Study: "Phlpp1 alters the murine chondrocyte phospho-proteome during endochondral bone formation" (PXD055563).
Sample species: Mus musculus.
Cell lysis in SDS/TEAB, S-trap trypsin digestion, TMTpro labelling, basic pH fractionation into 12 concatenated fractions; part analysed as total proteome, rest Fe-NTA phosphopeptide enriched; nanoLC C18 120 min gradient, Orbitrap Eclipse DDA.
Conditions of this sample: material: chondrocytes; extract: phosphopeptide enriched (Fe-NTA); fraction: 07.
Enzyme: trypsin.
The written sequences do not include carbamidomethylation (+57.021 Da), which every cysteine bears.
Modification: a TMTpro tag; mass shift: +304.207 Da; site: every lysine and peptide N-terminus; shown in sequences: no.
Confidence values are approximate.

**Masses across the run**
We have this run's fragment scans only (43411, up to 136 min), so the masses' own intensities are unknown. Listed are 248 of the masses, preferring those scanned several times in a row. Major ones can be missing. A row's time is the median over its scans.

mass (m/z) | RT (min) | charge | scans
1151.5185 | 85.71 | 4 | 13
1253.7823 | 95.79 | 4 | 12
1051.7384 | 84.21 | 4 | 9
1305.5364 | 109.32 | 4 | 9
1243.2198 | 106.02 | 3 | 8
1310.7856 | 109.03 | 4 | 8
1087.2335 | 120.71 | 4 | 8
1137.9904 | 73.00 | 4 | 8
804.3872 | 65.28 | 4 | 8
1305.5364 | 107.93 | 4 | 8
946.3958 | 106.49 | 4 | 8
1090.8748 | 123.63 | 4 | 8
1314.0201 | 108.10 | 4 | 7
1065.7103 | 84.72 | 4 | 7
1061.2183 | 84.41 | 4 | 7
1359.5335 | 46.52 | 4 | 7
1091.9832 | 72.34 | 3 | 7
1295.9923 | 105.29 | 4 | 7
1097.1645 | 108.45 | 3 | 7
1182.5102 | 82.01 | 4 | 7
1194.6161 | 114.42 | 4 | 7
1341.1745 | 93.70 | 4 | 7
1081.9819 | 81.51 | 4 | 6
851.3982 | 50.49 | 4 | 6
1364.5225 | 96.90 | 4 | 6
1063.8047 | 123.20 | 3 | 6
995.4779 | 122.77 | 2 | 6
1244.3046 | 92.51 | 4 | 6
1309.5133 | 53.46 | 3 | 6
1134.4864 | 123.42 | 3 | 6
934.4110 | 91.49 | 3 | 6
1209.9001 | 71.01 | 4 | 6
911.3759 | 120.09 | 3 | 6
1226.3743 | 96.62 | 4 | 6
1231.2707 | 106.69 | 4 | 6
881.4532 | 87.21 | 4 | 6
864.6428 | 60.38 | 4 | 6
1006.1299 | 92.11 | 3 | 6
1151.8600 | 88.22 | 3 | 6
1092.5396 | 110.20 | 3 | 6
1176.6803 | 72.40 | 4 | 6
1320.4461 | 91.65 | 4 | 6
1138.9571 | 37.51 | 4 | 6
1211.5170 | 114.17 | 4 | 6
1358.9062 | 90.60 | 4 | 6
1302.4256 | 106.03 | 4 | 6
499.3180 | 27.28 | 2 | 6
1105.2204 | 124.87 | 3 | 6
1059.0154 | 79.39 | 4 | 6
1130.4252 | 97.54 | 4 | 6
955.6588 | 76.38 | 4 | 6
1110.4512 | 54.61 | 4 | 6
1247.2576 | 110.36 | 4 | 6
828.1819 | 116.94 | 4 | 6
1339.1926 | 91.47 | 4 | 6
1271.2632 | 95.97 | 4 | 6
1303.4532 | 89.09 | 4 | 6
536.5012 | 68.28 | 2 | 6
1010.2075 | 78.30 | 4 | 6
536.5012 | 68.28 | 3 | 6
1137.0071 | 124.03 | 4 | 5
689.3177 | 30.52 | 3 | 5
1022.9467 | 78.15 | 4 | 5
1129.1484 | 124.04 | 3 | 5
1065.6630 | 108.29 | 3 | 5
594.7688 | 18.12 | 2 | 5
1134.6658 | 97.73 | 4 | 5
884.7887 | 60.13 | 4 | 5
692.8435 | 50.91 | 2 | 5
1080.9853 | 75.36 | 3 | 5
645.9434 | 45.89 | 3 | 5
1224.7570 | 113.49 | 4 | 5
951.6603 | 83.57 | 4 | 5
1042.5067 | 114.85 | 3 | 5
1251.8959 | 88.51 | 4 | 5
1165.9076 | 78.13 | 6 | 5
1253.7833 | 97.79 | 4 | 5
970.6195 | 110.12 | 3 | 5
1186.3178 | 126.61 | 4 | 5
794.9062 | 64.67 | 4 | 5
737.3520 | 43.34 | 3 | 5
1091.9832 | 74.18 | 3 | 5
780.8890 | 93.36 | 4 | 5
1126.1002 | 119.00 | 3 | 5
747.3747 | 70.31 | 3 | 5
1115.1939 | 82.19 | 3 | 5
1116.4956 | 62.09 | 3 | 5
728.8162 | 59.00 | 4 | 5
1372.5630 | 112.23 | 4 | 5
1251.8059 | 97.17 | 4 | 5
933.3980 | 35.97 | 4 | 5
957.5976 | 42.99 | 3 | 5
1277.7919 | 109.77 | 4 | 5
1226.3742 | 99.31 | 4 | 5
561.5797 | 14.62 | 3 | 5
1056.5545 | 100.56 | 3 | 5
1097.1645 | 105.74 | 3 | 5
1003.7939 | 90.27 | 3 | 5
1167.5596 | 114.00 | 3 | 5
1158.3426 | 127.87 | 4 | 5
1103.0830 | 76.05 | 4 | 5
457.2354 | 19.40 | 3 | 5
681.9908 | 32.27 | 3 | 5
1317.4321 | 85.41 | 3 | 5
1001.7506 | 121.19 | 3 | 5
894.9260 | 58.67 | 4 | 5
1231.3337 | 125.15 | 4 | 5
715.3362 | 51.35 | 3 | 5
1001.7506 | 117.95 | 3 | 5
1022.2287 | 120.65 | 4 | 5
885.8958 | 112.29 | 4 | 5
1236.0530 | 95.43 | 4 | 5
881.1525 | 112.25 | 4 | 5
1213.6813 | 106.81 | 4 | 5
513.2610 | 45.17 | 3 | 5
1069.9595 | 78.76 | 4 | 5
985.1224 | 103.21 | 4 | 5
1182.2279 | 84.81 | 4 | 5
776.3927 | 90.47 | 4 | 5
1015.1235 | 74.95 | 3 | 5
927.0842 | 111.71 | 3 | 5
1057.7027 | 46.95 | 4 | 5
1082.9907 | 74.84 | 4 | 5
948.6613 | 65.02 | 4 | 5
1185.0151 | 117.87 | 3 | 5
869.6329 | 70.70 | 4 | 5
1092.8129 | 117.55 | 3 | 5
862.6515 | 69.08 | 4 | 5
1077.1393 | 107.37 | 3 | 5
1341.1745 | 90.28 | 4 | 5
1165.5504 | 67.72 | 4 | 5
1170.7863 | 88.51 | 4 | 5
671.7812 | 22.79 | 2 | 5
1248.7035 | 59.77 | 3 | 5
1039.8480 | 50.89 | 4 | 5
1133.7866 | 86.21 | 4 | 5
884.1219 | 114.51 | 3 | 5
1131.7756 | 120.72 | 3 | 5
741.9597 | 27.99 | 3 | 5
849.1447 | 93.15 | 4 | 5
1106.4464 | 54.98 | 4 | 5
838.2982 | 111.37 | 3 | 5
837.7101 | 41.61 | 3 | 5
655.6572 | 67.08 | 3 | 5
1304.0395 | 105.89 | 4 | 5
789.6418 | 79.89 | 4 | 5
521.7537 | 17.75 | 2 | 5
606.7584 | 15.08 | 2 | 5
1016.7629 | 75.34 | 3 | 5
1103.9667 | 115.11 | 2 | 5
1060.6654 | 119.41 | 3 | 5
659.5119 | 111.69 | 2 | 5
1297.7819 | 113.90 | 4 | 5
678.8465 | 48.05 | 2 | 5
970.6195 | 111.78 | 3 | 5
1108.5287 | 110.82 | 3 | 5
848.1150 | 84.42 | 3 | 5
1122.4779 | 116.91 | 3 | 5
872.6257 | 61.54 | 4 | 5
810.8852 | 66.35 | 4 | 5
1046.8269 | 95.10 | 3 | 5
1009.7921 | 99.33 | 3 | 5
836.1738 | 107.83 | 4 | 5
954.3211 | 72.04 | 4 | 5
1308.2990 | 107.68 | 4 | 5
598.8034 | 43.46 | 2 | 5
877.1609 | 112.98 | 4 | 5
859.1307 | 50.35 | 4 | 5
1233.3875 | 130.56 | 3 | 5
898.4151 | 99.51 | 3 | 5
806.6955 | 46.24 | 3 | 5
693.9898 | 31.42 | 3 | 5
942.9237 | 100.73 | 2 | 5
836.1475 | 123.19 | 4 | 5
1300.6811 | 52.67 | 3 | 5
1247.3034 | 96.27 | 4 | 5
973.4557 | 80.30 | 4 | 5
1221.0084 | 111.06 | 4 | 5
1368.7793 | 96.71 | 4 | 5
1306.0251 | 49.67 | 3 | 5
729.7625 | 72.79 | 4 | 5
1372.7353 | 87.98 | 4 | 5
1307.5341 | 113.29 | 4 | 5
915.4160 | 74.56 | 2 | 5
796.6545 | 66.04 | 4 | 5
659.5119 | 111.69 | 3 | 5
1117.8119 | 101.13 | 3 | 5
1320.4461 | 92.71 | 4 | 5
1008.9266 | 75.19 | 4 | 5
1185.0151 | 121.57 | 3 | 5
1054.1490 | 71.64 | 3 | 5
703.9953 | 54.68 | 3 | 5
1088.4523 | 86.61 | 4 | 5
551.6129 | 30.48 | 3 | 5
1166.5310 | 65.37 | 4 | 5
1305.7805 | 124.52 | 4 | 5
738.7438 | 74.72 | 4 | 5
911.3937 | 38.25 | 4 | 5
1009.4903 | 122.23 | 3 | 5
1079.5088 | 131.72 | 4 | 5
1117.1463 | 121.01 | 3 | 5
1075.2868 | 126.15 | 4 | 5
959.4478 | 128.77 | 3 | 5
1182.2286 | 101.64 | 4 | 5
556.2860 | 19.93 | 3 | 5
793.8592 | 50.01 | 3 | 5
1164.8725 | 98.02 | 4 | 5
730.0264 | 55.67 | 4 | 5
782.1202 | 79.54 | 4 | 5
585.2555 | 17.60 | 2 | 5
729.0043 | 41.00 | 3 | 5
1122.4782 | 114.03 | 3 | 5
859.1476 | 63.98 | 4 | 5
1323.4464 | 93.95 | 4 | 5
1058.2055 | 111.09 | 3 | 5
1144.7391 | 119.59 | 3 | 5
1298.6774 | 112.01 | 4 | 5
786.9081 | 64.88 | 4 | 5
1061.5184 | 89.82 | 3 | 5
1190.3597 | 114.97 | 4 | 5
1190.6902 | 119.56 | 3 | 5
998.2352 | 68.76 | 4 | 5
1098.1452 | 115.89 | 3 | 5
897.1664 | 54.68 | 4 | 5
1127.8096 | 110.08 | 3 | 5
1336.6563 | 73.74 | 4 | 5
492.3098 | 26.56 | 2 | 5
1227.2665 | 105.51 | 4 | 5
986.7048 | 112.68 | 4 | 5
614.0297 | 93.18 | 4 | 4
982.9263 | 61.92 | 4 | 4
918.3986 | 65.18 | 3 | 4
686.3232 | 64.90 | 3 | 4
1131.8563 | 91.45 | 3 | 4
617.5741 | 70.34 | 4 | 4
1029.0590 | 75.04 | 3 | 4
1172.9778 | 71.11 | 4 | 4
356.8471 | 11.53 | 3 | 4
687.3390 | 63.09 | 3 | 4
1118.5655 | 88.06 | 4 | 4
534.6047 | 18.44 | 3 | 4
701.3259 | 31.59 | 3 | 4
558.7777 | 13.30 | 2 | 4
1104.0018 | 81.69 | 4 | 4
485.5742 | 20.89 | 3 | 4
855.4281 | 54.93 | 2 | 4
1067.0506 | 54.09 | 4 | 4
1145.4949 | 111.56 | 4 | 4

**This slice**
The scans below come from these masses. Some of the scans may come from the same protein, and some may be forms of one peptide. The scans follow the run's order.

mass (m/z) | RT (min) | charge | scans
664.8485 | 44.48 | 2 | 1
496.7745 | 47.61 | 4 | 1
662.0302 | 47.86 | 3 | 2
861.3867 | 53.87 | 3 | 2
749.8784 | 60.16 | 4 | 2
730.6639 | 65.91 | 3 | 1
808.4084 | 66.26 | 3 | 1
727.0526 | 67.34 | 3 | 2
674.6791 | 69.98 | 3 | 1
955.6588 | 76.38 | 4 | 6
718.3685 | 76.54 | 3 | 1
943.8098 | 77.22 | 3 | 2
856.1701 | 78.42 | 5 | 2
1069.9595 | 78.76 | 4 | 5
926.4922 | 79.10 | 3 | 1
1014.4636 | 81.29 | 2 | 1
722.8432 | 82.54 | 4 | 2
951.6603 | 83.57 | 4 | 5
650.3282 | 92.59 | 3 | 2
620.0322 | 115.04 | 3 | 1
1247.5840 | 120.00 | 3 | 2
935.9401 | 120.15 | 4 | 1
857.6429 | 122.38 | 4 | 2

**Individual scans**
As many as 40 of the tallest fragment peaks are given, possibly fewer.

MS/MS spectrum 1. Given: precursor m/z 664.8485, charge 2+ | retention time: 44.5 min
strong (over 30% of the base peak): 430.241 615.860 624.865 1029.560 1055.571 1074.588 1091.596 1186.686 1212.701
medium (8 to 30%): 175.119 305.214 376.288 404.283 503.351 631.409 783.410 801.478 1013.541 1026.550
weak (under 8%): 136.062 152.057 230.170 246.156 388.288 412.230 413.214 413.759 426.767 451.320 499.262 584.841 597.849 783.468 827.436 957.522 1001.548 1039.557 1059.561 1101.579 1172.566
Peak identities: y1 at 175.119 | y2 at 246.156 | tag ion at 305.214 | a1 at 376.288 | b1 at 404.283 | y4-H2O at 412.230 | y4-NH3 at 413.214 | y4 at 430.241 | y5-H3PO4 at 499.262 | b2 at 503.351 | p-H3PO4++ at 615.860 | b3 at 631.409 | b5-H3PO4 at 801.478 | y8-H3PO4 at 827.436
Ranking:
1) VVQTS(ph)PSAR - very strong, 98%

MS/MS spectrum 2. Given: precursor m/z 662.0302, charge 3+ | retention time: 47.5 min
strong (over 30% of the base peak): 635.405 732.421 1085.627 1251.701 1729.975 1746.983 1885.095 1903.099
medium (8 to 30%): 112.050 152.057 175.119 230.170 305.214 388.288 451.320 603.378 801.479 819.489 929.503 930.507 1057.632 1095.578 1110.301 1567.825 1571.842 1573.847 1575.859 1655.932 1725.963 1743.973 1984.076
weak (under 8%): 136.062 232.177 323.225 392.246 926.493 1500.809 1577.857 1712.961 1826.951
Peak identities: tag ion at 305.214 | b1 at 392.246 | y1 at 451.320 | y3 at 635.405 | y5-H3PO4 at 801.479 | a4 at 1057.632 | b4 at 1085.627 | b6-H3PO4 at 1251.701 | p at 1984.076
Ranking:
1) SCTKPS(ph)PSK - strong, 95%

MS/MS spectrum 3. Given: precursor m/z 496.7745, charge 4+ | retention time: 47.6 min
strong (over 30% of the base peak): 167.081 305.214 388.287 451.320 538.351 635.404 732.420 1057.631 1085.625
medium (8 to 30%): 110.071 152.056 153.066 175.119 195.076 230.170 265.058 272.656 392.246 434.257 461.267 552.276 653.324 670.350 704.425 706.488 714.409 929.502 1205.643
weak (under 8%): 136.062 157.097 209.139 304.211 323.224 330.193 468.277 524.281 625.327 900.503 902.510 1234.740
Same neutral mass as scan 2, at another charge and at about the same time. The peaks in common include that scan's b1, b4, y1 and y3.
Peak identities: tag ion at 305.214 | b1 at 392.246 | y1 at 451.320 | a2 at 524.281 | y2 at 538.351 | b2 at 552.276 | a3 at 625.327 | y3 at 635.404 | b3 at 653.324 | y4-H3PO4 at 704.425 | a4 at 1057.631 | b4 at 1085.625
Ranking:
1) SCTKPS(ph)PSK - very strong, 99%

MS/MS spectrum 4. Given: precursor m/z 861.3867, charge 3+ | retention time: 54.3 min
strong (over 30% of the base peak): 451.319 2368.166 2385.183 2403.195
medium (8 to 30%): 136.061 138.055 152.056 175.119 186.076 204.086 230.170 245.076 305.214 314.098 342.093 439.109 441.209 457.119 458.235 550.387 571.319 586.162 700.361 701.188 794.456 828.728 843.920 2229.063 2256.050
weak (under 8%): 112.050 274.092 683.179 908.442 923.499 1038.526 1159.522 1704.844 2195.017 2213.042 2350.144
Peak identities: y1 at 175.119 | tag ion at 305.214 | y4-NH3 at 441.209 | y4 at 458.235 | y5 at 571.319 | y6 at 700.361 | p-H3PO4+++ at 828.728 | y10 at 1159.522
Ranking:
1) RRS(ph)IS(ph)ETEENTDELPGER - very weak, 35%
2) RRSIS(ph)ET(ph)EENTDELPGER - very weak, 30%
3) RRS(ph)ISET(ph)EENTDELPGER - very weak, 20%
The doubt is over which residue is modified.

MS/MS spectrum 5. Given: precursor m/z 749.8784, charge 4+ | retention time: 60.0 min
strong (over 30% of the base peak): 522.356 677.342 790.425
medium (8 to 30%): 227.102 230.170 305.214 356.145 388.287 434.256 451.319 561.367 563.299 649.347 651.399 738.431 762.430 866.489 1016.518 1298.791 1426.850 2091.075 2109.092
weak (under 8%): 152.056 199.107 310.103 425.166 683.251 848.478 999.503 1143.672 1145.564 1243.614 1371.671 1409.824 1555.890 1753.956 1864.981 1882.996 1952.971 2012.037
Peak identities: int. PE-CO at 199.107 | int. PE at 227.102 | tag ion at 305.214 | int. PEE at 356.145 | b1 at 434.256 | y1 at 451.319 | y2 at 522.356 | int. QK at 561.367 | b2 at 563.299 | a3 at 649.347 | y3 at 651.399 | b3 at 677.342 | y4 at 738.431 | a4 at 762.430 | b4 at 790.425 | y5-H2O at 848.478 | y5 at 866.489 | b6-NH3 at 999.503 | b6 at 1016.518 | b7 at 1145.564 | y6 at 1298.791 | y7-NH3 at 1409.824 | y7 at 1426.850 | y8 at 1555.890 | y10-H3PO4 at 1753.956 | y11-H3PO4 at 1882.996 | y12-H3PO4 at 2012.037 | y13-H3PO4 at 2109.092
Ranking:
1) EENLPEES(ph)EEQKQSEAK - very strong, 99%

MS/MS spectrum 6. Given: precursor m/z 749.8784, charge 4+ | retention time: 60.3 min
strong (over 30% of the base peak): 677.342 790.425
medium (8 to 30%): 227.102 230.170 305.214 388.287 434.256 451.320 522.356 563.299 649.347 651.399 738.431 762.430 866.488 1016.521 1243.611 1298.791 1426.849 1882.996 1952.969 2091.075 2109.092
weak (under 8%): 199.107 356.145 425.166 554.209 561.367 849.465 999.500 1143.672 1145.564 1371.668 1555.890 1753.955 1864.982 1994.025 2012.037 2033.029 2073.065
Same precursor as scan 5 and at about the same time. The peaks in common include scan 5's y1, y2, y3, y4, y5, y6, y7 and y8.
Peak identities: int. PE-CO at 199.107 | int. PE at 227.102 | tag ion at 305.214 | int. PEE at 356.145 | b1 at 434.256 | y1 at 451.320 | y2 at 522.356 | int. QK at 561.367 | b2 at 563.299 | a3 at 649.347 | y3 at 651.399 | b3 at 677.342 | y4 at 738.431 | a4 at 762.430 | b4 at 790.425 | y5-NH3 at 849.465 | y5 at 866.488 | b6-NH3 at 999.500 | b6 at 1016.521 | b7 at 1145.564 | y6 at 1298.791 | y7 at 1426.849 | y8 at 1555.890 | y10-H3PO4 at 1753.955 | y11-H3PO4 at 1882.996 | y12-H3PO4 at 2012.037 | b12-H3PO4 at 2033.029 | y13-H3PO4 at 2109.092
Ranking:
1) EENLPEES(ph)EEQKQSEAK - very strong, 99%

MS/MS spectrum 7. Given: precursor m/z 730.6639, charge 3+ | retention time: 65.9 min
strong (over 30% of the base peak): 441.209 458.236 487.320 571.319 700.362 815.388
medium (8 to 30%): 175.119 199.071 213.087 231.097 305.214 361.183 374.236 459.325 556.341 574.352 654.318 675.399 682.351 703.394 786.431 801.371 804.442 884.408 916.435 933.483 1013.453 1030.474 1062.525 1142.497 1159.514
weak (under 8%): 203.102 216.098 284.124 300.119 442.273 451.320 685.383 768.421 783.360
Peak identities: y1 at 175.119 | int. ET-CO at 203.102 | int. ET-H2O at 213.087 | int. NT at 216.098 | int. ET at 231.097 | int. PGE at 284.124 | tag ion at 305.214 | y3 at 361.183 | y4-NH3 at 441.209 | y4 at 458.236 | b2-H3PO4 at 487.320 | y5 at 571.319 | b3-H3PO4 at 574.352 | b3-H2O at 654.318 | y6-H2O at 682.351 | y6 at 700.362 | b4-H3PO4 at 703.394 | b4-H2O at 783.360 | b4 at 801.371 | b5-H3PO4 at 804.442 | y7 at 815.388 | b5-H2O at 884.408 | y8 at 916.435 | b6-H3PO4 at 933.483 | b6-H2O at 1013.453 | y9 at 1030.474 | b7-H3PO4 at 1062.525 | b7-H2O at 1142.497 | y10 at 1159.514
Ranking:
1) S(ph)ISETEENTDELPGER - very strong, 99%

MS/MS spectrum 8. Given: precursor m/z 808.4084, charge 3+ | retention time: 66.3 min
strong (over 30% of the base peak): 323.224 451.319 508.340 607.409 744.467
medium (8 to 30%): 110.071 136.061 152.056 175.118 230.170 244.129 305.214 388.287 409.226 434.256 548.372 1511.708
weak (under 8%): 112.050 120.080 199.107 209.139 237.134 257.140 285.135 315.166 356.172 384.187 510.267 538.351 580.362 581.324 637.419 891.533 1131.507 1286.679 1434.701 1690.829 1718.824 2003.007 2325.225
Peak identities: imm H at 110.071 | imm F at 120.080 | int. HV-CO at 209.139 | int. HV at 237.134 | int. FH-CO at 257.140 | int. FH at 285.135 | tag ion at 305.214 | int. AFH at 356.172 | y1 at 451.319 | y2 at 508.340 | y3 at 607.409 | y4 at 744.467 | y5 at 891.533 | b13-H3PO4 at 1434.701 | b15-H3PO4 at 1718.824
Ranking:
1) SGVAS(ph)VESSSGEAFHVGK - weak, 55%
2) S(ph)GVASVESSSGEAFHVGK - very weak, 15%
3) SGVASVES(ph)SSGEAFHVGK - very weak, 5%
4) SGVASVESS(ph)SGEAFHVGK - very weak, 5%
The doubt is over which residue is modified.

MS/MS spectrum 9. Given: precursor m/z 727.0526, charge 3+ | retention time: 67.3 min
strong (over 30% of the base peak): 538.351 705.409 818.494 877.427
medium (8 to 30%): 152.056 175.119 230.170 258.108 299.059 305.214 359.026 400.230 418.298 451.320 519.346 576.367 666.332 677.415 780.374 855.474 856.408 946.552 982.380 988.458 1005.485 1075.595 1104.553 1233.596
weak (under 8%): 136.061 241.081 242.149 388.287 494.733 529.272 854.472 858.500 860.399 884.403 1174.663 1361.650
Peak identities: y1 at 175.119 | int. LQ at 242.149 | int. QE at 258.108 | tag ion at 305.214 | y4 at 400.230 | b1 at 418.298 | y9-NH3++ at 494.733 | b2 at 519.346 | y5 at 529.272 | b3 at 576.367 | y6 at 666.332 | a4 at 677.415 | b4 at 705.409 | y7 at 780.374 | b5 at 818.494 | y8-NH3 at 860.399 | y8 at 877.427 | b6 at 946.552 | y9-NH3 at 988.458 | y9 at 1005.485 | b7 at 1075.595 | y10 at 1104.553 | b8 at 1174.663 | y11 at 1233.596 | y12 at 1361.650
Ranking:
1) LTGELQEVQPNHEAGPR - very strong, 99%

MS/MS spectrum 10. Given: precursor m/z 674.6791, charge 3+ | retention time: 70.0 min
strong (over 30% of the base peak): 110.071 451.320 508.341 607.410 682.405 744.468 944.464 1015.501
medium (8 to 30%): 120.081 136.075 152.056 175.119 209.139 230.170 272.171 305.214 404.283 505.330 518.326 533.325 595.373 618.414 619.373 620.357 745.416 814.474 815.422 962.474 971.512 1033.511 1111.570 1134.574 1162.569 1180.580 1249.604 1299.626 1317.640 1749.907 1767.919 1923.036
Peak identities: imm H at 110.071 | imm F at 120.081 | tag ion at 305.214 | b1 at 404.283 | y1 at 451.320 | a2 at 505.330 | y2 at 508.341 | b2 at 533.325 | y3 at 607.410 | b3 at 620.357 | y4 at 744.468 | b7-H3PO4 at 962.474 | b8-H3PO4 at 1033.511 | b9-H3PO4 at 1180.580 | b10-H3PO4 at 1317.640
Ranking:
1) VESSS(ph)GEAFHVGK - weak, 50%
2) VESS(ph)SGEAFHVGK - weak, 45%
The doubt is over which residue is modified.

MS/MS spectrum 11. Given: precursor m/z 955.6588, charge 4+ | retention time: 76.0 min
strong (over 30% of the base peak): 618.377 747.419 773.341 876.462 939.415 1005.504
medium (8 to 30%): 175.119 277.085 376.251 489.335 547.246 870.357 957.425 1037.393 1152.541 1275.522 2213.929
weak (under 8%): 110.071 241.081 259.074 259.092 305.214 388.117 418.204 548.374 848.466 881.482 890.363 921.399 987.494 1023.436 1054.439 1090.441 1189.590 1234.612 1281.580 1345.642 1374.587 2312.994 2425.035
Peak identities: imm H at 110.071 | y1 at 175.119 | int. EE-H2O at 241.081 | int. EM(ox)-H2O at 259.074 | int. EE at 259.092 | int. EM(ox) at 277.085 | tag ion at 305.214 | b1 at 376.251 | y3 at 418.204 | b2 at 489.335 | y4 at 547.246 | b3 at 618.377 | b4 at 747.419 | y6 at 773.341 | a5 at 848.466 | b5 at 876.462 | y8-H3PO4 at 939.415 | b6-H2O at 987.494 | b6 at 1005.504 | y8 at 1037.393 | y9-H3PO4 at 1054.439 | b7 at 1152.541 | b8 at 1281.580 | b9-CH4SO at 1345.642 | y19-H3PO4 at 2213.929 | y20-H3PO4 at 2312.994
Ranking:
1) ALEEEEM(ox)EQVGQAEHLEEEHDPS(ph)PEEQDR - very strong, 99%

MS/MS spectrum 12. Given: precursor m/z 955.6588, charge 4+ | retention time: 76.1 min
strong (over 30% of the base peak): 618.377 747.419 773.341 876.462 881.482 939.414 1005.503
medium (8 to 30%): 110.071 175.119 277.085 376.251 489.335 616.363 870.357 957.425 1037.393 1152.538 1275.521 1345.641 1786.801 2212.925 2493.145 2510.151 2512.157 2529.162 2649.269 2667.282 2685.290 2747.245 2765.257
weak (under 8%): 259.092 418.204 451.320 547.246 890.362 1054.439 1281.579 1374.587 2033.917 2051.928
Same precursor as scan 11 and at about the same time. Shared peaks include that scan's b6, b7, b8, y1, y3, y4, y6 and y8.
Peak identities: imm H at 110.071 | y1 at 175.119 | int. EE at 259.092 | int. EM(ox) at 277.085 | b1 at 376.251 | y3 at 418.204 | b2 at 489.335 | y4 at 547.246 | b3 at 618.377 | b4 at 747.419 | y6 at 773.341 | b5 at 876.462 | y8-H3PO4 at 939.414 | b6 at 1005.503 | y8 at 1037.393 | y9-H3PO4 at 1054.439 | b7 at 1152.538 | b8 at 1281.579 | b9-CH4SO at 1345.641
Ranking:
1) ALEEEEM(ox)EQVGQAEHLEEEHDPS(ph)PEEQDR - very strong, 99%

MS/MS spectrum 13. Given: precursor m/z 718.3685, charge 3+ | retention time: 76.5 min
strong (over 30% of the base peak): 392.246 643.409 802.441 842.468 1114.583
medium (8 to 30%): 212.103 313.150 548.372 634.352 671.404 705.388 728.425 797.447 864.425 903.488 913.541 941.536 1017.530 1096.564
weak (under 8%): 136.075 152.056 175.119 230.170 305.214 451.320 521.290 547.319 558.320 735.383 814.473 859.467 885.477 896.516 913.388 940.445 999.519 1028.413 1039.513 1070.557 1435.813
Peak identities: y1 at 175.119 | int. PN at 212.103 | tag ion at 305.214 | int. PNT at 313.150 | b1 at 392.246 | y5 at 547.319 | b3-H3PO4 at 558.320 | y6 at 634.352 | b4-H3PO4 at 671.404 | y7 at 705.388 | b5-H3PO4 at 728.425 | y8 at 802.441 | b6-H3PO4 at 842.468 | y9-H2O at 885.477 | y9 at 903.488 | b6 at 940.445 | b7-H3PO4 at 941.536 | y10-H2O at 999.519 | y10 at 1017.530 | b7 at 1039.513 | y11-H2O at 1096.564 | y11 at 1114.583
Ranking:
1) SPS(ph)LGNVPNTPASTISAR - very strong, 98%

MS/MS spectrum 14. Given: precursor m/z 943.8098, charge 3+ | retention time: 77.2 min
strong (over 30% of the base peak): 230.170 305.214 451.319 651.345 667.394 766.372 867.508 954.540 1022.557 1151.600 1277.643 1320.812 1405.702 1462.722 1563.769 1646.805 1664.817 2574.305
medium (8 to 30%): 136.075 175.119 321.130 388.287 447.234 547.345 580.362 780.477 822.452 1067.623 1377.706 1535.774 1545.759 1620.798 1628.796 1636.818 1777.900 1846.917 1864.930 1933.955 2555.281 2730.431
Peak identities: tag ion at 305.214 | y1 at 451.319 | y2 at 580.362 | y3 at 667.394 | y4 at 780.477 | y5 at 867.508 | y6 at 954.540 | b6 at 1022.557 | y7 at 1067.623 | b7 at 1151.600 | b9-H3PO4 at 1277.643 | b10-H3PO4 at 1405.702 | b11-H3PO4 at 1462.722 | b12-H3PO4 at 1563.769 | b13-H3PO4 at 1664.817 | b14-H3PO4 at 1777.900 | b15-H3PO4 at 1864.930
Ranking:
1) RSPTFEEGS(ph)QGTTISSLSEK - strong, 85%
2) RSPTFEEGSQGT(ph)TISSLSEK - very weak, 5%
The doubt is over which residue is modified.

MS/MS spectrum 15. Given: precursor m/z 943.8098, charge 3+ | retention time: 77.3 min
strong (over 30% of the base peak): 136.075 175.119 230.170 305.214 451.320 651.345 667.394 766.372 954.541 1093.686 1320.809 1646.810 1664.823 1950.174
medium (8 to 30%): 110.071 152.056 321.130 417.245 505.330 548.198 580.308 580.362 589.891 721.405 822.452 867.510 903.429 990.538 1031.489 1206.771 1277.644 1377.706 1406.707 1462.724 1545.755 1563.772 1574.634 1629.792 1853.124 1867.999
Peak identities: tag ion at 305.214 | y1 at 451.320 | y2 at 580.362 | y3 at 667.394 | y5 at 867.510 | y6 at 954.541 | b9-H3PO4 at 1277.644 | b11-H3PO4 at 1462.724 | b12-H3PO4 at 1563.772 | b13-H3PO4 at 1664.823
Ranking:
1) RSPTFEEGS(ph)QGTTISSLSEK - very weak, 35%
2) RS(ph)PTFEEGSQGTTISSLSEK - very weak, 35%
3) RSPTFEEGSQGT(ph)TISSLSEK - very weak, 5%
4) RSPTFEEGSQGTT(ph)ISSLSEK - very weak, 5%
The doubt is over which residue is modified.

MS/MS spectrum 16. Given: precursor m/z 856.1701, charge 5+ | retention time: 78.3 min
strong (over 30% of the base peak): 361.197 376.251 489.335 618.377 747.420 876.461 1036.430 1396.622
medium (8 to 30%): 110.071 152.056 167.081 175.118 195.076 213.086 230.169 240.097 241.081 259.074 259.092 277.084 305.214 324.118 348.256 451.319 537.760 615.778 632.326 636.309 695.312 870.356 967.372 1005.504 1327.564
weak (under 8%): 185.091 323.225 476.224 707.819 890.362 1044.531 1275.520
Relative to scan 11, the neutral mass is about 457.21 Da heavier. The peaks in common include scan 11's b1, b2, b3, b4, b5, b6 and y1.
Peak identities: imm H at 110.071 | y1 at 175.118 | int. DP-CO at 185.091 | int. DP at 213.086 | int. EE-H2O at 241.081 | int. EM(ox)-H2O at 259.074 | int. EE at 259.092 | int. EM(ox) at 277.084 | tag ion at 305.214 | a1 at 348.256 | y2 at 361.197 | b1 at 376.251 | y3 at 476.224 | b2 at 489.335 | y9++ at 615.778 | b3 at 618.377 | y4 at 632.326 | b4 at 747.420 | b5 at 876.461 | b6 at 1005.504 | y11-H3PO4 at 1396.622
Ranking:
1) ALEEEEM(ox)EQVGQAEHLEEEHDPS(ph)PEEQDRDWR - strong, 90%

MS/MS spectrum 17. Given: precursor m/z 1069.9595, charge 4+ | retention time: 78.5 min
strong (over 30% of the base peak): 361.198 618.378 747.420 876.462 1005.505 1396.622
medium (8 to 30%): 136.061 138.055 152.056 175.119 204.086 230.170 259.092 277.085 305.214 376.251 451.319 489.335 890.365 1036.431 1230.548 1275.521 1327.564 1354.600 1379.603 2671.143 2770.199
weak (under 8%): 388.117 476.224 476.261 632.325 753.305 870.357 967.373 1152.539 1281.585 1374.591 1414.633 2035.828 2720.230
Same neutral mass as scan 16, in a different charge state and at about the same time. Recurring here: scan 16's b3, b4, b5, b6, y1, y2, y3 and y4.
Peak identities: y1 at 175.119 | int. EE at 259.092 | int. EM(ox) at 277.085 | tag ion at 305.214 | y2 at 361.198 | b1 at 376.251 | y3 at 476.224 | b2 at 489.335 | b3 at 618.378 | y4 at 632.325 | b4 at 747.420 | b5 at 876.462 | b6 at 1005.505 | b7 at 1152.539 | y9 at 1230.548 | b8 at 1281.585 | y11-H3PO4 at 1396.622 | y16-H3PO4 at 2035.828 | y22-H3PO4 at 2671.143 | y23-H3PO4 at 2770.199
Ranking:
1) ALEEEEM(ox)EQVGQAEHLEEEHDPS(ph)PEEQDRDWR - very strong, 99%

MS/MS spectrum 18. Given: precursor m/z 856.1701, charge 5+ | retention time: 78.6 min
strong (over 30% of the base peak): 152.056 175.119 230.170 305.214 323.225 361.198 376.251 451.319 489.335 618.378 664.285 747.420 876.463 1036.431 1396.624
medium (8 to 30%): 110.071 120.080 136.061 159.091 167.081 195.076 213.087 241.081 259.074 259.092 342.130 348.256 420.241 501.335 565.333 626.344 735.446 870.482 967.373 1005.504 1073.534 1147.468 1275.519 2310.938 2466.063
The same precursor as scan 16 and at about the same time. The peaks in common include that scan's b1, b2, b3, b4, b5, b6, y1 and y2.
Peak identities: imm H at 110.071 | imm W at 159.091 | y1 at 175.119 | int. DP at 213.087 | int. EE-H2O at 241.081 | int. EE at 259.092 | tag ion at 305.214 | a1 at 348.256 | y2 at 361.198 | b1 at 376.251 | b2 at 489.335 | b3 at 618.378 | b4 at 747.420 | b5 at 876.463 | b6 at 1005.504 | y11-H3PO4 at 1396.624
Ranking:
1) ALEEEEM(ox)EQVGQAEHLEEEHDPS(ph)PEEQDRDWR - strong, 90%

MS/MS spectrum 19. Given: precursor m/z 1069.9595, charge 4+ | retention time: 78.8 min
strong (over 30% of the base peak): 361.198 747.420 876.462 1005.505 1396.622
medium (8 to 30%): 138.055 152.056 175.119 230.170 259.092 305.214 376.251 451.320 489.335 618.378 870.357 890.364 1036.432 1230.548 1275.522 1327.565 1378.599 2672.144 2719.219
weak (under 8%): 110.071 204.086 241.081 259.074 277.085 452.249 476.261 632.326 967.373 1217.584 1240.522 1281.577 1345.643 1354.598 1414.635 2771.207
The same precursor as scan 17 and at about the same time. Recurring here: scan 17's b4, b5, b6, b8, y1, y2, y4 and y9.
Peak identities: imm H at 110.071 | y1 at 175.119 | int. EE-H2O at 241.081 | int. EM(ox)-H2O at 259.074 | int. EE at 259.092 | int. EM(ox) at 277.085 | tag ion at 305.214 | y2 at 361.198 | b1 at 376.251 | b2 at 489.335 | b3 at 618.378 | y4 at 632.326 | b4 at 747.420 | b5 at 876.462 | b6 at 1005.505 | b8-CH4SO at 1217.584 | y9 at 1230.548 | b8 at 1281.577 | b9-CH4SO at 1345.643 | y11-H3PO4 at 1396.622 | b21-CH4SO at 2719.219
Ranking:
1) ALEEEEM(ox)EQVGQAEHLEEEHDPS(ph)PEEQDRDWR - strong, 90%

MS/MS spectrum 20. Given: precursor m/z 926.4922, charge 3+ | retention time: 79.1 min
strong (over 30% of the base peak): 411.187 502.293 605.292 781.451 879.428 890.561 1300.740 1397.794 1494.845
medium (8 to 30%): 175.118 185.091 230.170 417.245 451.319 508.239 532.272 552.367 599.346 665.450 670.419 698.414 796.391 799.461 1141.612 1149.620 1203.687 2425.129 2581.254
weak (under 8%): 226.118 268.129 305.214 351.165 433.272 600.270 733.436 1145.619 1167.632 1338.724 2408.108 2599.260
Peak identities: int. PS at 185.091 | int. PQ at 226.118 | tag ion at 305.214 | int. PPTD at 411.187 | b2 at 433.272 | y1 at 451.319 | b3-H3PO4 at 502.293 | int. PPPTD at 508.239 | y2 at 552.367 | b4-H3PO4 at 599.346 | b3 at 600.270 | int. PPPPTD at 605.292 | y3 at 665.450 | b5-H3PO4 at 698.414 | b5 at 796.391 | b6-H3PO4 at 799.461 | b6-H2O at 879.428 | y5 at 890.561 | y8 at 1203.687 | y9 at 1300.740 | y10 at 1397.794 | y11 at 1494.845
Ranking:
1) GAS(ph)PVTPSTTPPPPTDPQLTK - very strong, 99%

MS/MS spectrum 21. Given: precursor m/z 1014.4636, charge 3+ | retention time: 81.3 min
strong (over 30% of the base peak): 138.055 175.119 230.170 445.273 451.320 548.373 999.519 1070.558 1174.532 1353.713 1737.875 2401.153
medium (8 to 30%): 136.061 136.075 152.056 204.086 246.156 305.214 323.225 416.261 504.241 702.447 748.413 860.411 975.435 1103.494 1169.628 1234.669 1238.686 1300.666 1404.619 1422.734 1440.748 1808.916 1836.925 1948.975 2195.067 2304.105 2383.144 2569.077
Peak identities: imm Y at 136.075 | y1 at 175.119 | y2 at 246.156 | tag ion at 305.214 | y4 at 504.241 | y7 at 860.411 | y8 at 975.435 | y9 at 1103.494 | y10 at 1174.532 | y12 at 1404.619
Ranking:
1) DSLS(ph)DAGTYTIETEAQDQEVEEAR - weak, 50%
2) DS(ph)LSDAGTYTIETEAQDQEVEEAR - very weak, 25%
3) DSLSDAGTY(ph)TIETEAQDQEVEEAR - very weak, 15%
The doubt is over which residue is modified.

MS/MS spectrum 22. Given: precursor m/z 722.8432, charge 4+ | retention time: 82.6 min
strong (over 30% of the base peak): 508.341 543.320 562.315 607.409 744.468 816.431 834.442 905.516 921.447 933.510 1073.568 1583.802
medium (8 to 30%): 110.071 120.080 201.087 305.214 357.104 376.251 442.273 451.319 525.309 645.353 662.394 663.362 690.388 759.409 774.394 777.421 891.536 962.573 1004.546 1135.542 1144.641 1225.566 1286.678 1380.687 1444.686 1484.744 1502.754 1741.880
Peak identities: imm H at 110.071 | imm F at 120.080 | int. EA at 201.087 | tag ion at 305.214 | b1 at 442.273 | y1 at 451.319 | y2 at 508.341 | b2-H2O at 525.309 | b2 at 543.320 | y3 at 607.409 | a3 at 662.394 | b3 at 690.388 | y4 at 744.468 | b4-H2O at 759.409 | b4 at 777.421 | b5-H2O at 816.431 | b5 at 834.442 | y5 at 891.536 | a6 at 905.516 | b6 at 933.510 | y6 at 962.573 | b7 at 1004.546 | b8-H2O at 1073.568 | p++ at 1444.686
Ranking:
1) HTFSGVASVES(ph)S(ph)SGEAFHVGK - very weak, 20%
2) HTFSGVASVES(ph)SS(ph)GEAFHVGK - very weak, 20%
3) HTFSGVAS(ph)VES(ph)SSGEAFHVGK - very weak, 15%
4) HTFSGVASVESS(ph)S(ph)GEAFHVGK - very weak, 15%
The doubt is over which residue is modified.

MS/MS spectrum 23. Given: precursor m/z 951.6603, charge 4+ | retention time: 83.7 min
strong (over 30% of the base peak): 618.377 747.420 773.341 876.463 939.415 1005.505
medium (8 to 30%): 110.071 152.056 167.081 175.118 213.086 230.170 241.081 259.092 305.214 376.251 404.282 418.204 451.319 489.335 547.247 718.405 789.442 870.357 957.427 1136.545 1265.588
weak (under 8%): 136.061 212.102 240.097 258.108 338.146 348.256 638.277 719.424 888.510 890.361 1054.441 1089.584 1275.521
Compared with scan 11, the neutral mass is about 15.99 Da lighter. Recurring here: that scan's b3, b4, b5, b6, y1, y3, y4 and y6. Shifted by that mass: that scan's b7 to 1136.545, b8 to 1265.588.
Peak identities: imm H at 110.071 | y1 at 175.118 | int. DP at 213.086 | int. EQ-H2O at 240.097 | int. EE-H2O at 241.081 | int. EQ at 258.108 | int. EE at 259.092 | tag ion at 305.214 | int. AEH at 338.146 | a1 at 348.256 | b1 at 376.251 | y3 at 418.204 | b2 at 489.335 | y4 at 547.247 | b3 at 618.377 | a4 at 719.424 | b4 at 747.420 | y6 at 773.341 | b5 at 876.463 | y8-H3PO4 at 939.415 | b6 at 1005.505 | y9-H3PO4 at 1054.441 | b7 at 1136.545 | b8 at 1265.588
Ranking:
1) ALEEEEMEQVGQAEHLEEEHDPS(ph)PEEQDR - very strong, 99%

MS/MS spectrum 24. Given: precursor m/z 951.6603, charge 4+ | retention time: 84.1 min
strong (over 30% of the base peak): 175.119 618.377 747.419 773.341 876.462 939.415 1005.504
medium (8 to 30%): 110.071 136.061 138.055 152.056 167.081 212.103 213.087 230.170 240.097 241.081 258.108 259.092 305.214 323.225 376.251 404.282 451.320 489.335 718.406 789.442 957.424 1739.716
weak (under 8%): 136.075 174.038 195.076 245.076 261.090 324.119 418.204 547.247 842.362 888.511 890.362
The same precursor as scan 23 and at about the same time. Recurring here: scan 23's b3, b4, b5, b6, y1, y3, y4 and y6.
Peak identities: imm H at 110.071 | y1 at 175.119 | int. DP at 213.087 | int. EQ-H2O at 240.097 | int. EE-H2O at 241.081 | int. EQ at 258.108 | int. EE at 259.092 | int. EM at 261.090 | tag ion at 305.214 | b1 at 376.251 | y3 at 418.204 | b2 at 489.335 | y4 at 547.247 | b3 at 618.377 | b4 at 747.419 | y6 at 773.341 | y7-H3PO4 at 842.362 | b5 at 876.462 | y8-H3PO4 at 939.415 | b6 at 1005.504
Ranking:
1) ALEEEEMEQVGQAEHLEEEHDPS(ph)PEEQDR - strong, 90%

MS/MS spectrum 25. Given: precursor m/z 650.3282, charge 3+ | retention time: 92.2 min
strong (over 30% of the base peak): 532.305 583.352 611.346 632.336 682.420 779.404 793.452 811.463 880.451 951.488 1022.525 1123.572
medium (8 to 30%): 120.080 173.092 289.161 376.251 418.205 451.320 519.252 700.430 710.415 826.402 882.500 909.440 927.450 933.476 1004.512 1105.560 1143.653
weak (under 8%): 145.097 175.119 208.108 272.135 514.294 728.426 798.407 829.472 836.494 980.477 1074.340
Peak identities: imm F at 120.080 | int. TA-CO at 145.097 | int. TA at 173.092 | y1 at 175.119 | y2-NH3 at 272.135 | y2 at 289.161 | b1 at 376.251 | y3 at 418.205 | y4 at 519.252 | b3-H3PO4 at 532.305 | y5 at 632.336 | b5-H3PO4 at 728.426 | y6 at 779.404 | a5 at 798.407 | b5 at 826.402 | b6-H3PO4 at 829.472 | y7 at 880.451 | b6-H2O at 909.440 | b6 at 927.450 | y8-H2O at 933.476 | y8 at 951.488 | b7-H2O at 980.477 | y9-H2O at 1004.512 | y9 at 1022.525 | y10-H2O at 1105.560 | y10 at 1123.572
Ranking:
1) ASS(ph)PVTAATFITENR - moderate, 80%
2) AS(ph)SPVTAATFITENR - very weak, 15%
The doubt is over which residue is modified.

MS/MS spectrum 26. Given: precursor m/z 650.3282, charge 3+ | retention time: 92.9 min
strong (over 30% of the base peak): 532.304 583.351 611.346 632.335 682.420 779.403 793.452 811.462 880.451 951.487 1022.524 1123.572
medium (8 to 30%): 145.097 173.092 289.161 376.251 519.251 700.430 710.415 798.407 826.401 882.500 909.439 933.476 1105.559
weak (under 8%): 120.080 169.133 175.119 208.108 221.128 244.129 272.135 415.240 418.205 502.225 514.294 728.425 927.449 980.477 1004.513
Peak identities: imm F at 120.080 | int. TA-CO at 145.097 | int. TA at 173.092 | y1 at 175.119 | int. TAA at 244.129 | y2-NH3 at 272.135 | y2 at 289.161 | b1 at 376.251 | y3 at 418.205 | y4-NH3 at 502.225 | y4 at 519.251 | b3-H3PO4 at 532.304 | y5 at 632.335 | b5-H3PO4 at 728.425 | y6 at 779.403 | a5 at 798.407 | b5 at 826.401 | y7 at 880.451 | b6-H2O at 909.439 | b6 at 927.449 | y8-H2O at 933.476 | y8 at 951.487 | b7-H2O at 980.477 | y9-H2O at 1004.513 | y9 at 1022.524 | y10-H2O at 1105.559 | y10 at 1123.572
Ranking:
1) ASS(ph)PVTAATFITENR - moderate, 80%
2) AS(ph)SPVTAATFITENR - very weak, 15%
The doubt is over which residue is modified.

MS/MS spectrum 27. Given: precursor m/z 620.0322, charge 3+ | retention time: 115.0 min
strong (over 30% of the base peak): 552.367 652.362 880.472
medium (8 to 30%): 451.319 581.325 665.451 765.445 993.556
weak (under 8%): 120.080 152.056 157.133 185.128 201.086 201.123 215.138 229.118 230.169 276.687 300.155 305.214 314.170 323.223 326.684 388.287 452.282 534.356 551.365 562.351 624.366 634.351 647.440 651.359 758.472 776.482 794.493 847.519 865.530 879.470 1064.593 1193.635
Peak identities: imm F at 120.080 | int. AL-CO at 157.133 | int. AL at 185.128 | int. EA at 201.086 | int. LD-CO at 201.123 | int. LT at 215.138 | int. LD at 229.118 | y2++ at 276.687 | int. ALD at 300.155 | tag ion at 305.214 | int. EAL at 314.170 | y1 at 451.319 | b1 at 452.282 | y2-H2O at 534.356 | y2 at 552.367 | b2 at 581.325 | a3 at 624.366 | b3-H2O at 634.351 | y3-H2O at 647.440 | b3 at 652.362 | y3 at 665.451 | b4 at 765.445 | y4-H2O at 776.482 | y4 at 794.493 | y5-H2O at 847.519 | y5 at 865.530 | b5 at 880.472 | b6 at 993.556 | b7 at 1064.593 | b8 at 1193.635
Ranking:
1) FEALDLAELTK - very strong, 99%

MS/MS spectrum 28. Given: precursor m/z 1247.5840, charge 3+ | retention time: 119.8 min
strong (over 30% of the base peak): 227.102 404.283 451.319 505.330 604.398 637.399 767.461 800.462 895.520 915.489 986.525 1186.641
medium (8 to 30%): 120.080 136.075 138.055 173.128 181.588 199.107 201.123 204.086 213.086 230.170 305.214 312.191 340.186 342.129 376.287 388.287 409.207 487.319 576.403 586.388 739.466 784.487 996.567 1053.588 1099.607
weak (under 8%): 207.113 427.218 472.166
Peak identities: imm F at 120.080 | imm Y at 136.075 | int. TV-CO at 173.128 | int. PE-CO at 199.107 | int. TV at 201.123 | int. DP at 213.086 | int. PE at 227.102 | tag ion at 305.214 | int. PEI at 340.186 | int. DPE at 342.129 | a1 at 376.287 | b1 at 404.283 | int. PEIS at 427.218 | y1 at 451.319 | b2-H2O at 487.319 | b2 at 505.330 | a3 at 576.403 | b3-H2O at 586.388 | b3 at 604.398 | y2 at 637.399 | a4 at 739.466 | b4 at 767.461 | y3 at 800.462 | b5 at 895.520 | y4 at 915.489 | y5 at 986.525 | b6 at 996.567 | b7 at 1053.588 | y6 at 1099.607 | y7 at 1186.641
Ranking:
1) VTVYQTGES(ph)DTDSFEGDPEISLADYWK - weak, 60%
2) VTVYQTGESDTDS(ph)FEGDPEISLADYWK - very weak, 25%
3) VTVYQTGESDT(ph)DSFEGDPEISLADYWK - very weak, 15%
The doubt is over which residue is modified.

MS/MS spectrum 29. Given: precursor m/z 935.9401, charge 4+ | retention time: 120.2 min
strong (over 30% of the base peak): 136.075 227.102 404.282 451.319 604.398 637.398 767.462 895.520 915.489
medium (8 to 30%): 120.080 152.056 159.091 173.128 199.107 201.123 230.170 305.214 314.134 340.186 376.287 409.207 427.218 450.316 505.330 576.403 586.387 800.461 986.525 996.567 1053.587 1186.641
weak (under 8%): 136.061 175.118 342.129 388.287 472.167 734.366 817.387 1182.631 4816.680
Peak identities: imm F at 120.080 | imm Y at 136.075 | imm W at 159.091 | int. TV-CO at 173.128 | int. PE-CO at 199.107 | int. TV at 201.123 | int. PE at 227.102 | tag ion at 305.214 | int. PEI at 340.186 | int. DPE at 342.129 | a1 at 376.287 | b1 at 404.282 | int. PEIS at 427.218 | y1 at 451.319 | b2 at 505.330 | a3 at 576.403 | b3-H2O at 586.387 | b3 at 604.398 | y2 at 637.398 | b4 at 767.462 | y3 at 800.461 | b5 at 895.520 | y4 at 915.489 | y5 at 986.525 | b6 at 996.567 | b7 at 1053.587 | b8 at 1182.631 | y7 at 1186.641
Ranking:
1) VTVYQTGES(ph)DTDSFEGDPEISLADYWK - moderate, 70%
2) VTVYQTGESDT(ph)DSFEGDPEISLADYWK - very weak, 20%
3) VTVYQTGESDTDS(ph)FEGDPEISLADYWK - very weak, 5%
The doubt is over which residue is modified.

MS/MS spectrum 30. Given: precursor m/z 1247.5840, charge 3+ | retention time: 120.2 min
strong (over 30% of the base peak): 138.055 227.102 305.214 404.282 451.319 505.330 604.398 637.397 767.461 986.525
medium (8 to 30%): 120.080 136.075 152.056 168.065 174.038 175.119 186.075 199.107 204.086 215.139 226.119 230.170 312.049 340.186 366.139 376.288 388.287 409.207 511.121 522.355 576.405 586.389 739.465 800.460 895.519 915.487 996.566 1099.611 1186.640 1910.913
Peak identities: imm F at 120.080 | imm Y at 136.075 | int. PE-CO at 199.107 | int. PE at 227.102 | tag ion at 305.214 | int. PEI at 340.186 | a1 at 376.288 | b1 at 404.282 | y1 at 451.319 | b2 at 505.330 | a3 at 576.405 | b3-H2O at 586.389 | b3 at 604.398 | y2 at 637.397 | a4 at 739.465 | b4 at 767.461 | y3 at 800.460 | b5 at 895.519 | y4 at 915.487 | y5 at 986.525 | b6 at 996.566 | y6 at 1099.611 | y7 at 1186.640
Ranking:
1) VTVYQTGES(ph)DTDSFEGDPEISLADYWK - weak, 50%
2) VTVYQTGESDTDS(ph)FEGDPEISLADYWK - very weak, 30%
3) VTVYQTGESDT(ph)DSFEGDPEISLADYWK - very weak, 15%
The doubt is over which residue is modified.

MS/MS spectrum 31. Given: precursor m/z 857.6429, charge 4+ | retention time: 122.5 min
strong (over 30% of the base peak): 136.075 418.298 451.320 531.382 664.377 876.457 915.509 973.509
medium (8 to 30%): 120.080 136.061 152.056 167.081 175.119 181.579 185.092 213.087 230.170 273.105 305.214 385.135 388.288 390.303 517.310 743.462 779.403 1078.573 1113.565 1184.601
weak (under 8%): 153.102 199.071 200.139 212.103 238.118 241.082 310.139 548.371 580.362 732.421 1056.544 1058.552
Peak identities: no assignments
Ranking: no reliable match

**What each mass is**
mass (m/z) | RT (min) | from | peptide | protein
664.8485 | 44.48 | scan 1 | VVQTS(ph)PSAR | Cep170b
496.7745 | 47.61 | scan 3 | SCTKPS(ph)PSK | Anln
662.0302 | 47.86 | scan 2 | SCTKPS(ph)PSK | Anln
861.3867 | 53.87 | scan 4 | RRS(ph)IS(ph)ETEENTDELPGER (only a guess) | Mdm2, if the peptide is right
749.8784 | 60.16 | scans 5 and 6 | EENLPEES(ph)EEQKQSEAK | Golim4
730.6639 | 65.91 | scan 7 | S(ph)ISETEENTDELPGER | Mdm2
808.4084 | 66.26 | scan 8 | SGVAS(ph)VESSSGEAFHVGK (site uncertain) | AHSG of Bos taurus, a contaminant
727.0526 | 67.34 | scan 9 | LTGELQEVQPNHEAGPR | Golim4
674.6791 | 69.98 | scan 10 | VESSS(ph)GEAFHVGK (site uncertain) | AHSG of Bos taurus, a contaminant
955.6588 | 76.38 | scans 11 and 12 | ALEEEEM(ox)EQVGQAEHLEEEHDPS(ph)PEEQDR | Golim4
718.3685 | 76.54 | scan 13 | SPS(ph)LGNVPNTPASTISAR | Cep170b
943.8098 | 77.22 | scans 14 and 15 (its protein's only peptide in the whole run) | RSPTFEEGS(ph)QGTTISSLSEK (site uncertain) | Atm (rests on one peptide)
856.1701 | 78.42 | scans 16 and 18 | ALEEEEM(ox)EQVGQAEHLEEEHDPS(ph)PEEQDRDWR | Golim4
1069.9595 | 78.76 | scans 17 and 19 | ALEEEEM(ox)EQVGQAEHLEEEHDPS(ph)PEEQDRDWR | Golim4
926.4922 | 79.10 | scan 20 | GAS(ph)PVTPSTTPPPPTDPQLTK | Cep170b
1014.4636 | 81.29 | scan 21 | DSLS(ph)DAGTYTIETEAQDQEVEEAR (site uncertain) | Cep170b
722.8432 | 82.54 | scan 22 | HTFSGVASVES(ph)S(ph)SGEAFHVGK (only a guess) | AHSG of Bos taurus, a contaminant, if the peptide is right
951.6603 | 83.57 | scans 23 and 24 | ALEEEEMEQVGQAEHLEEEHDPS(ph)PEEQDR | Golim4
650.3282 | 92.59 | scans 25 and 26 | ASS(ph)PVTAATFITENR (site uncertain) | Anln
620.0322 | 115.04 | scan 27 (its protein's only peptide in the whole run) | FEALDLAELTK | Fundc2 (rests on one peptide)
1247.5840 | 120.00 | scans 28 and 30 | VTVYQTGES(ph)DTDSFEGDPEISLADYWK (site uncertain) | Mdm2
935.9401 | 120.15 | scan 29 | VTVYQTGES(ph)DTDSFEGDPEISLADYWK (site uncertain) | Mdm2
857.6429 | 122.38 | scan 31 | unlabelled | -

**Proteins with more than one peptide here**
- Scans 1, 13, 20 and 21: 4 peptides of Centrosomal protein of 170 kDa protein B (Cep170b, Q80U49). These scans cover residues 532-552, 560-583, 815-823 and 1347-1364 of its 1574 residues.
- Scans 2, 3, 25 and 26: 2 peptides of Anillin (Anln, Q8K298). These scans cover residues 61-69 and 291-305 of its 1121 residues.
- Scans 5, 6, 9, 11, 12, 16, 17, 18, 19, 23 and 24: 4 peptides of Golgi integral membrane protein 4 (Golim4, Q8BXA1). These scans cover residues 248-264, 306-337 and 533-549 of its 655 residues.
- Scans 7, 28, 29 and 30: 2 peptides of E3 ubiquitin-protein ligase Mdm2 (Mdm2, P23804). These scans cover residues 161-176 and 276-302 of its 489 residues. Scan 4 may belong here too.
- Scans 8 and 10: 2 peptides of Alpha-2-HS-glycoprotein (AHSG, P12763, Bos taurus), a common contaminant. These scans cover residues 316-333 of its 359 residues. Scan 22 may belong here too.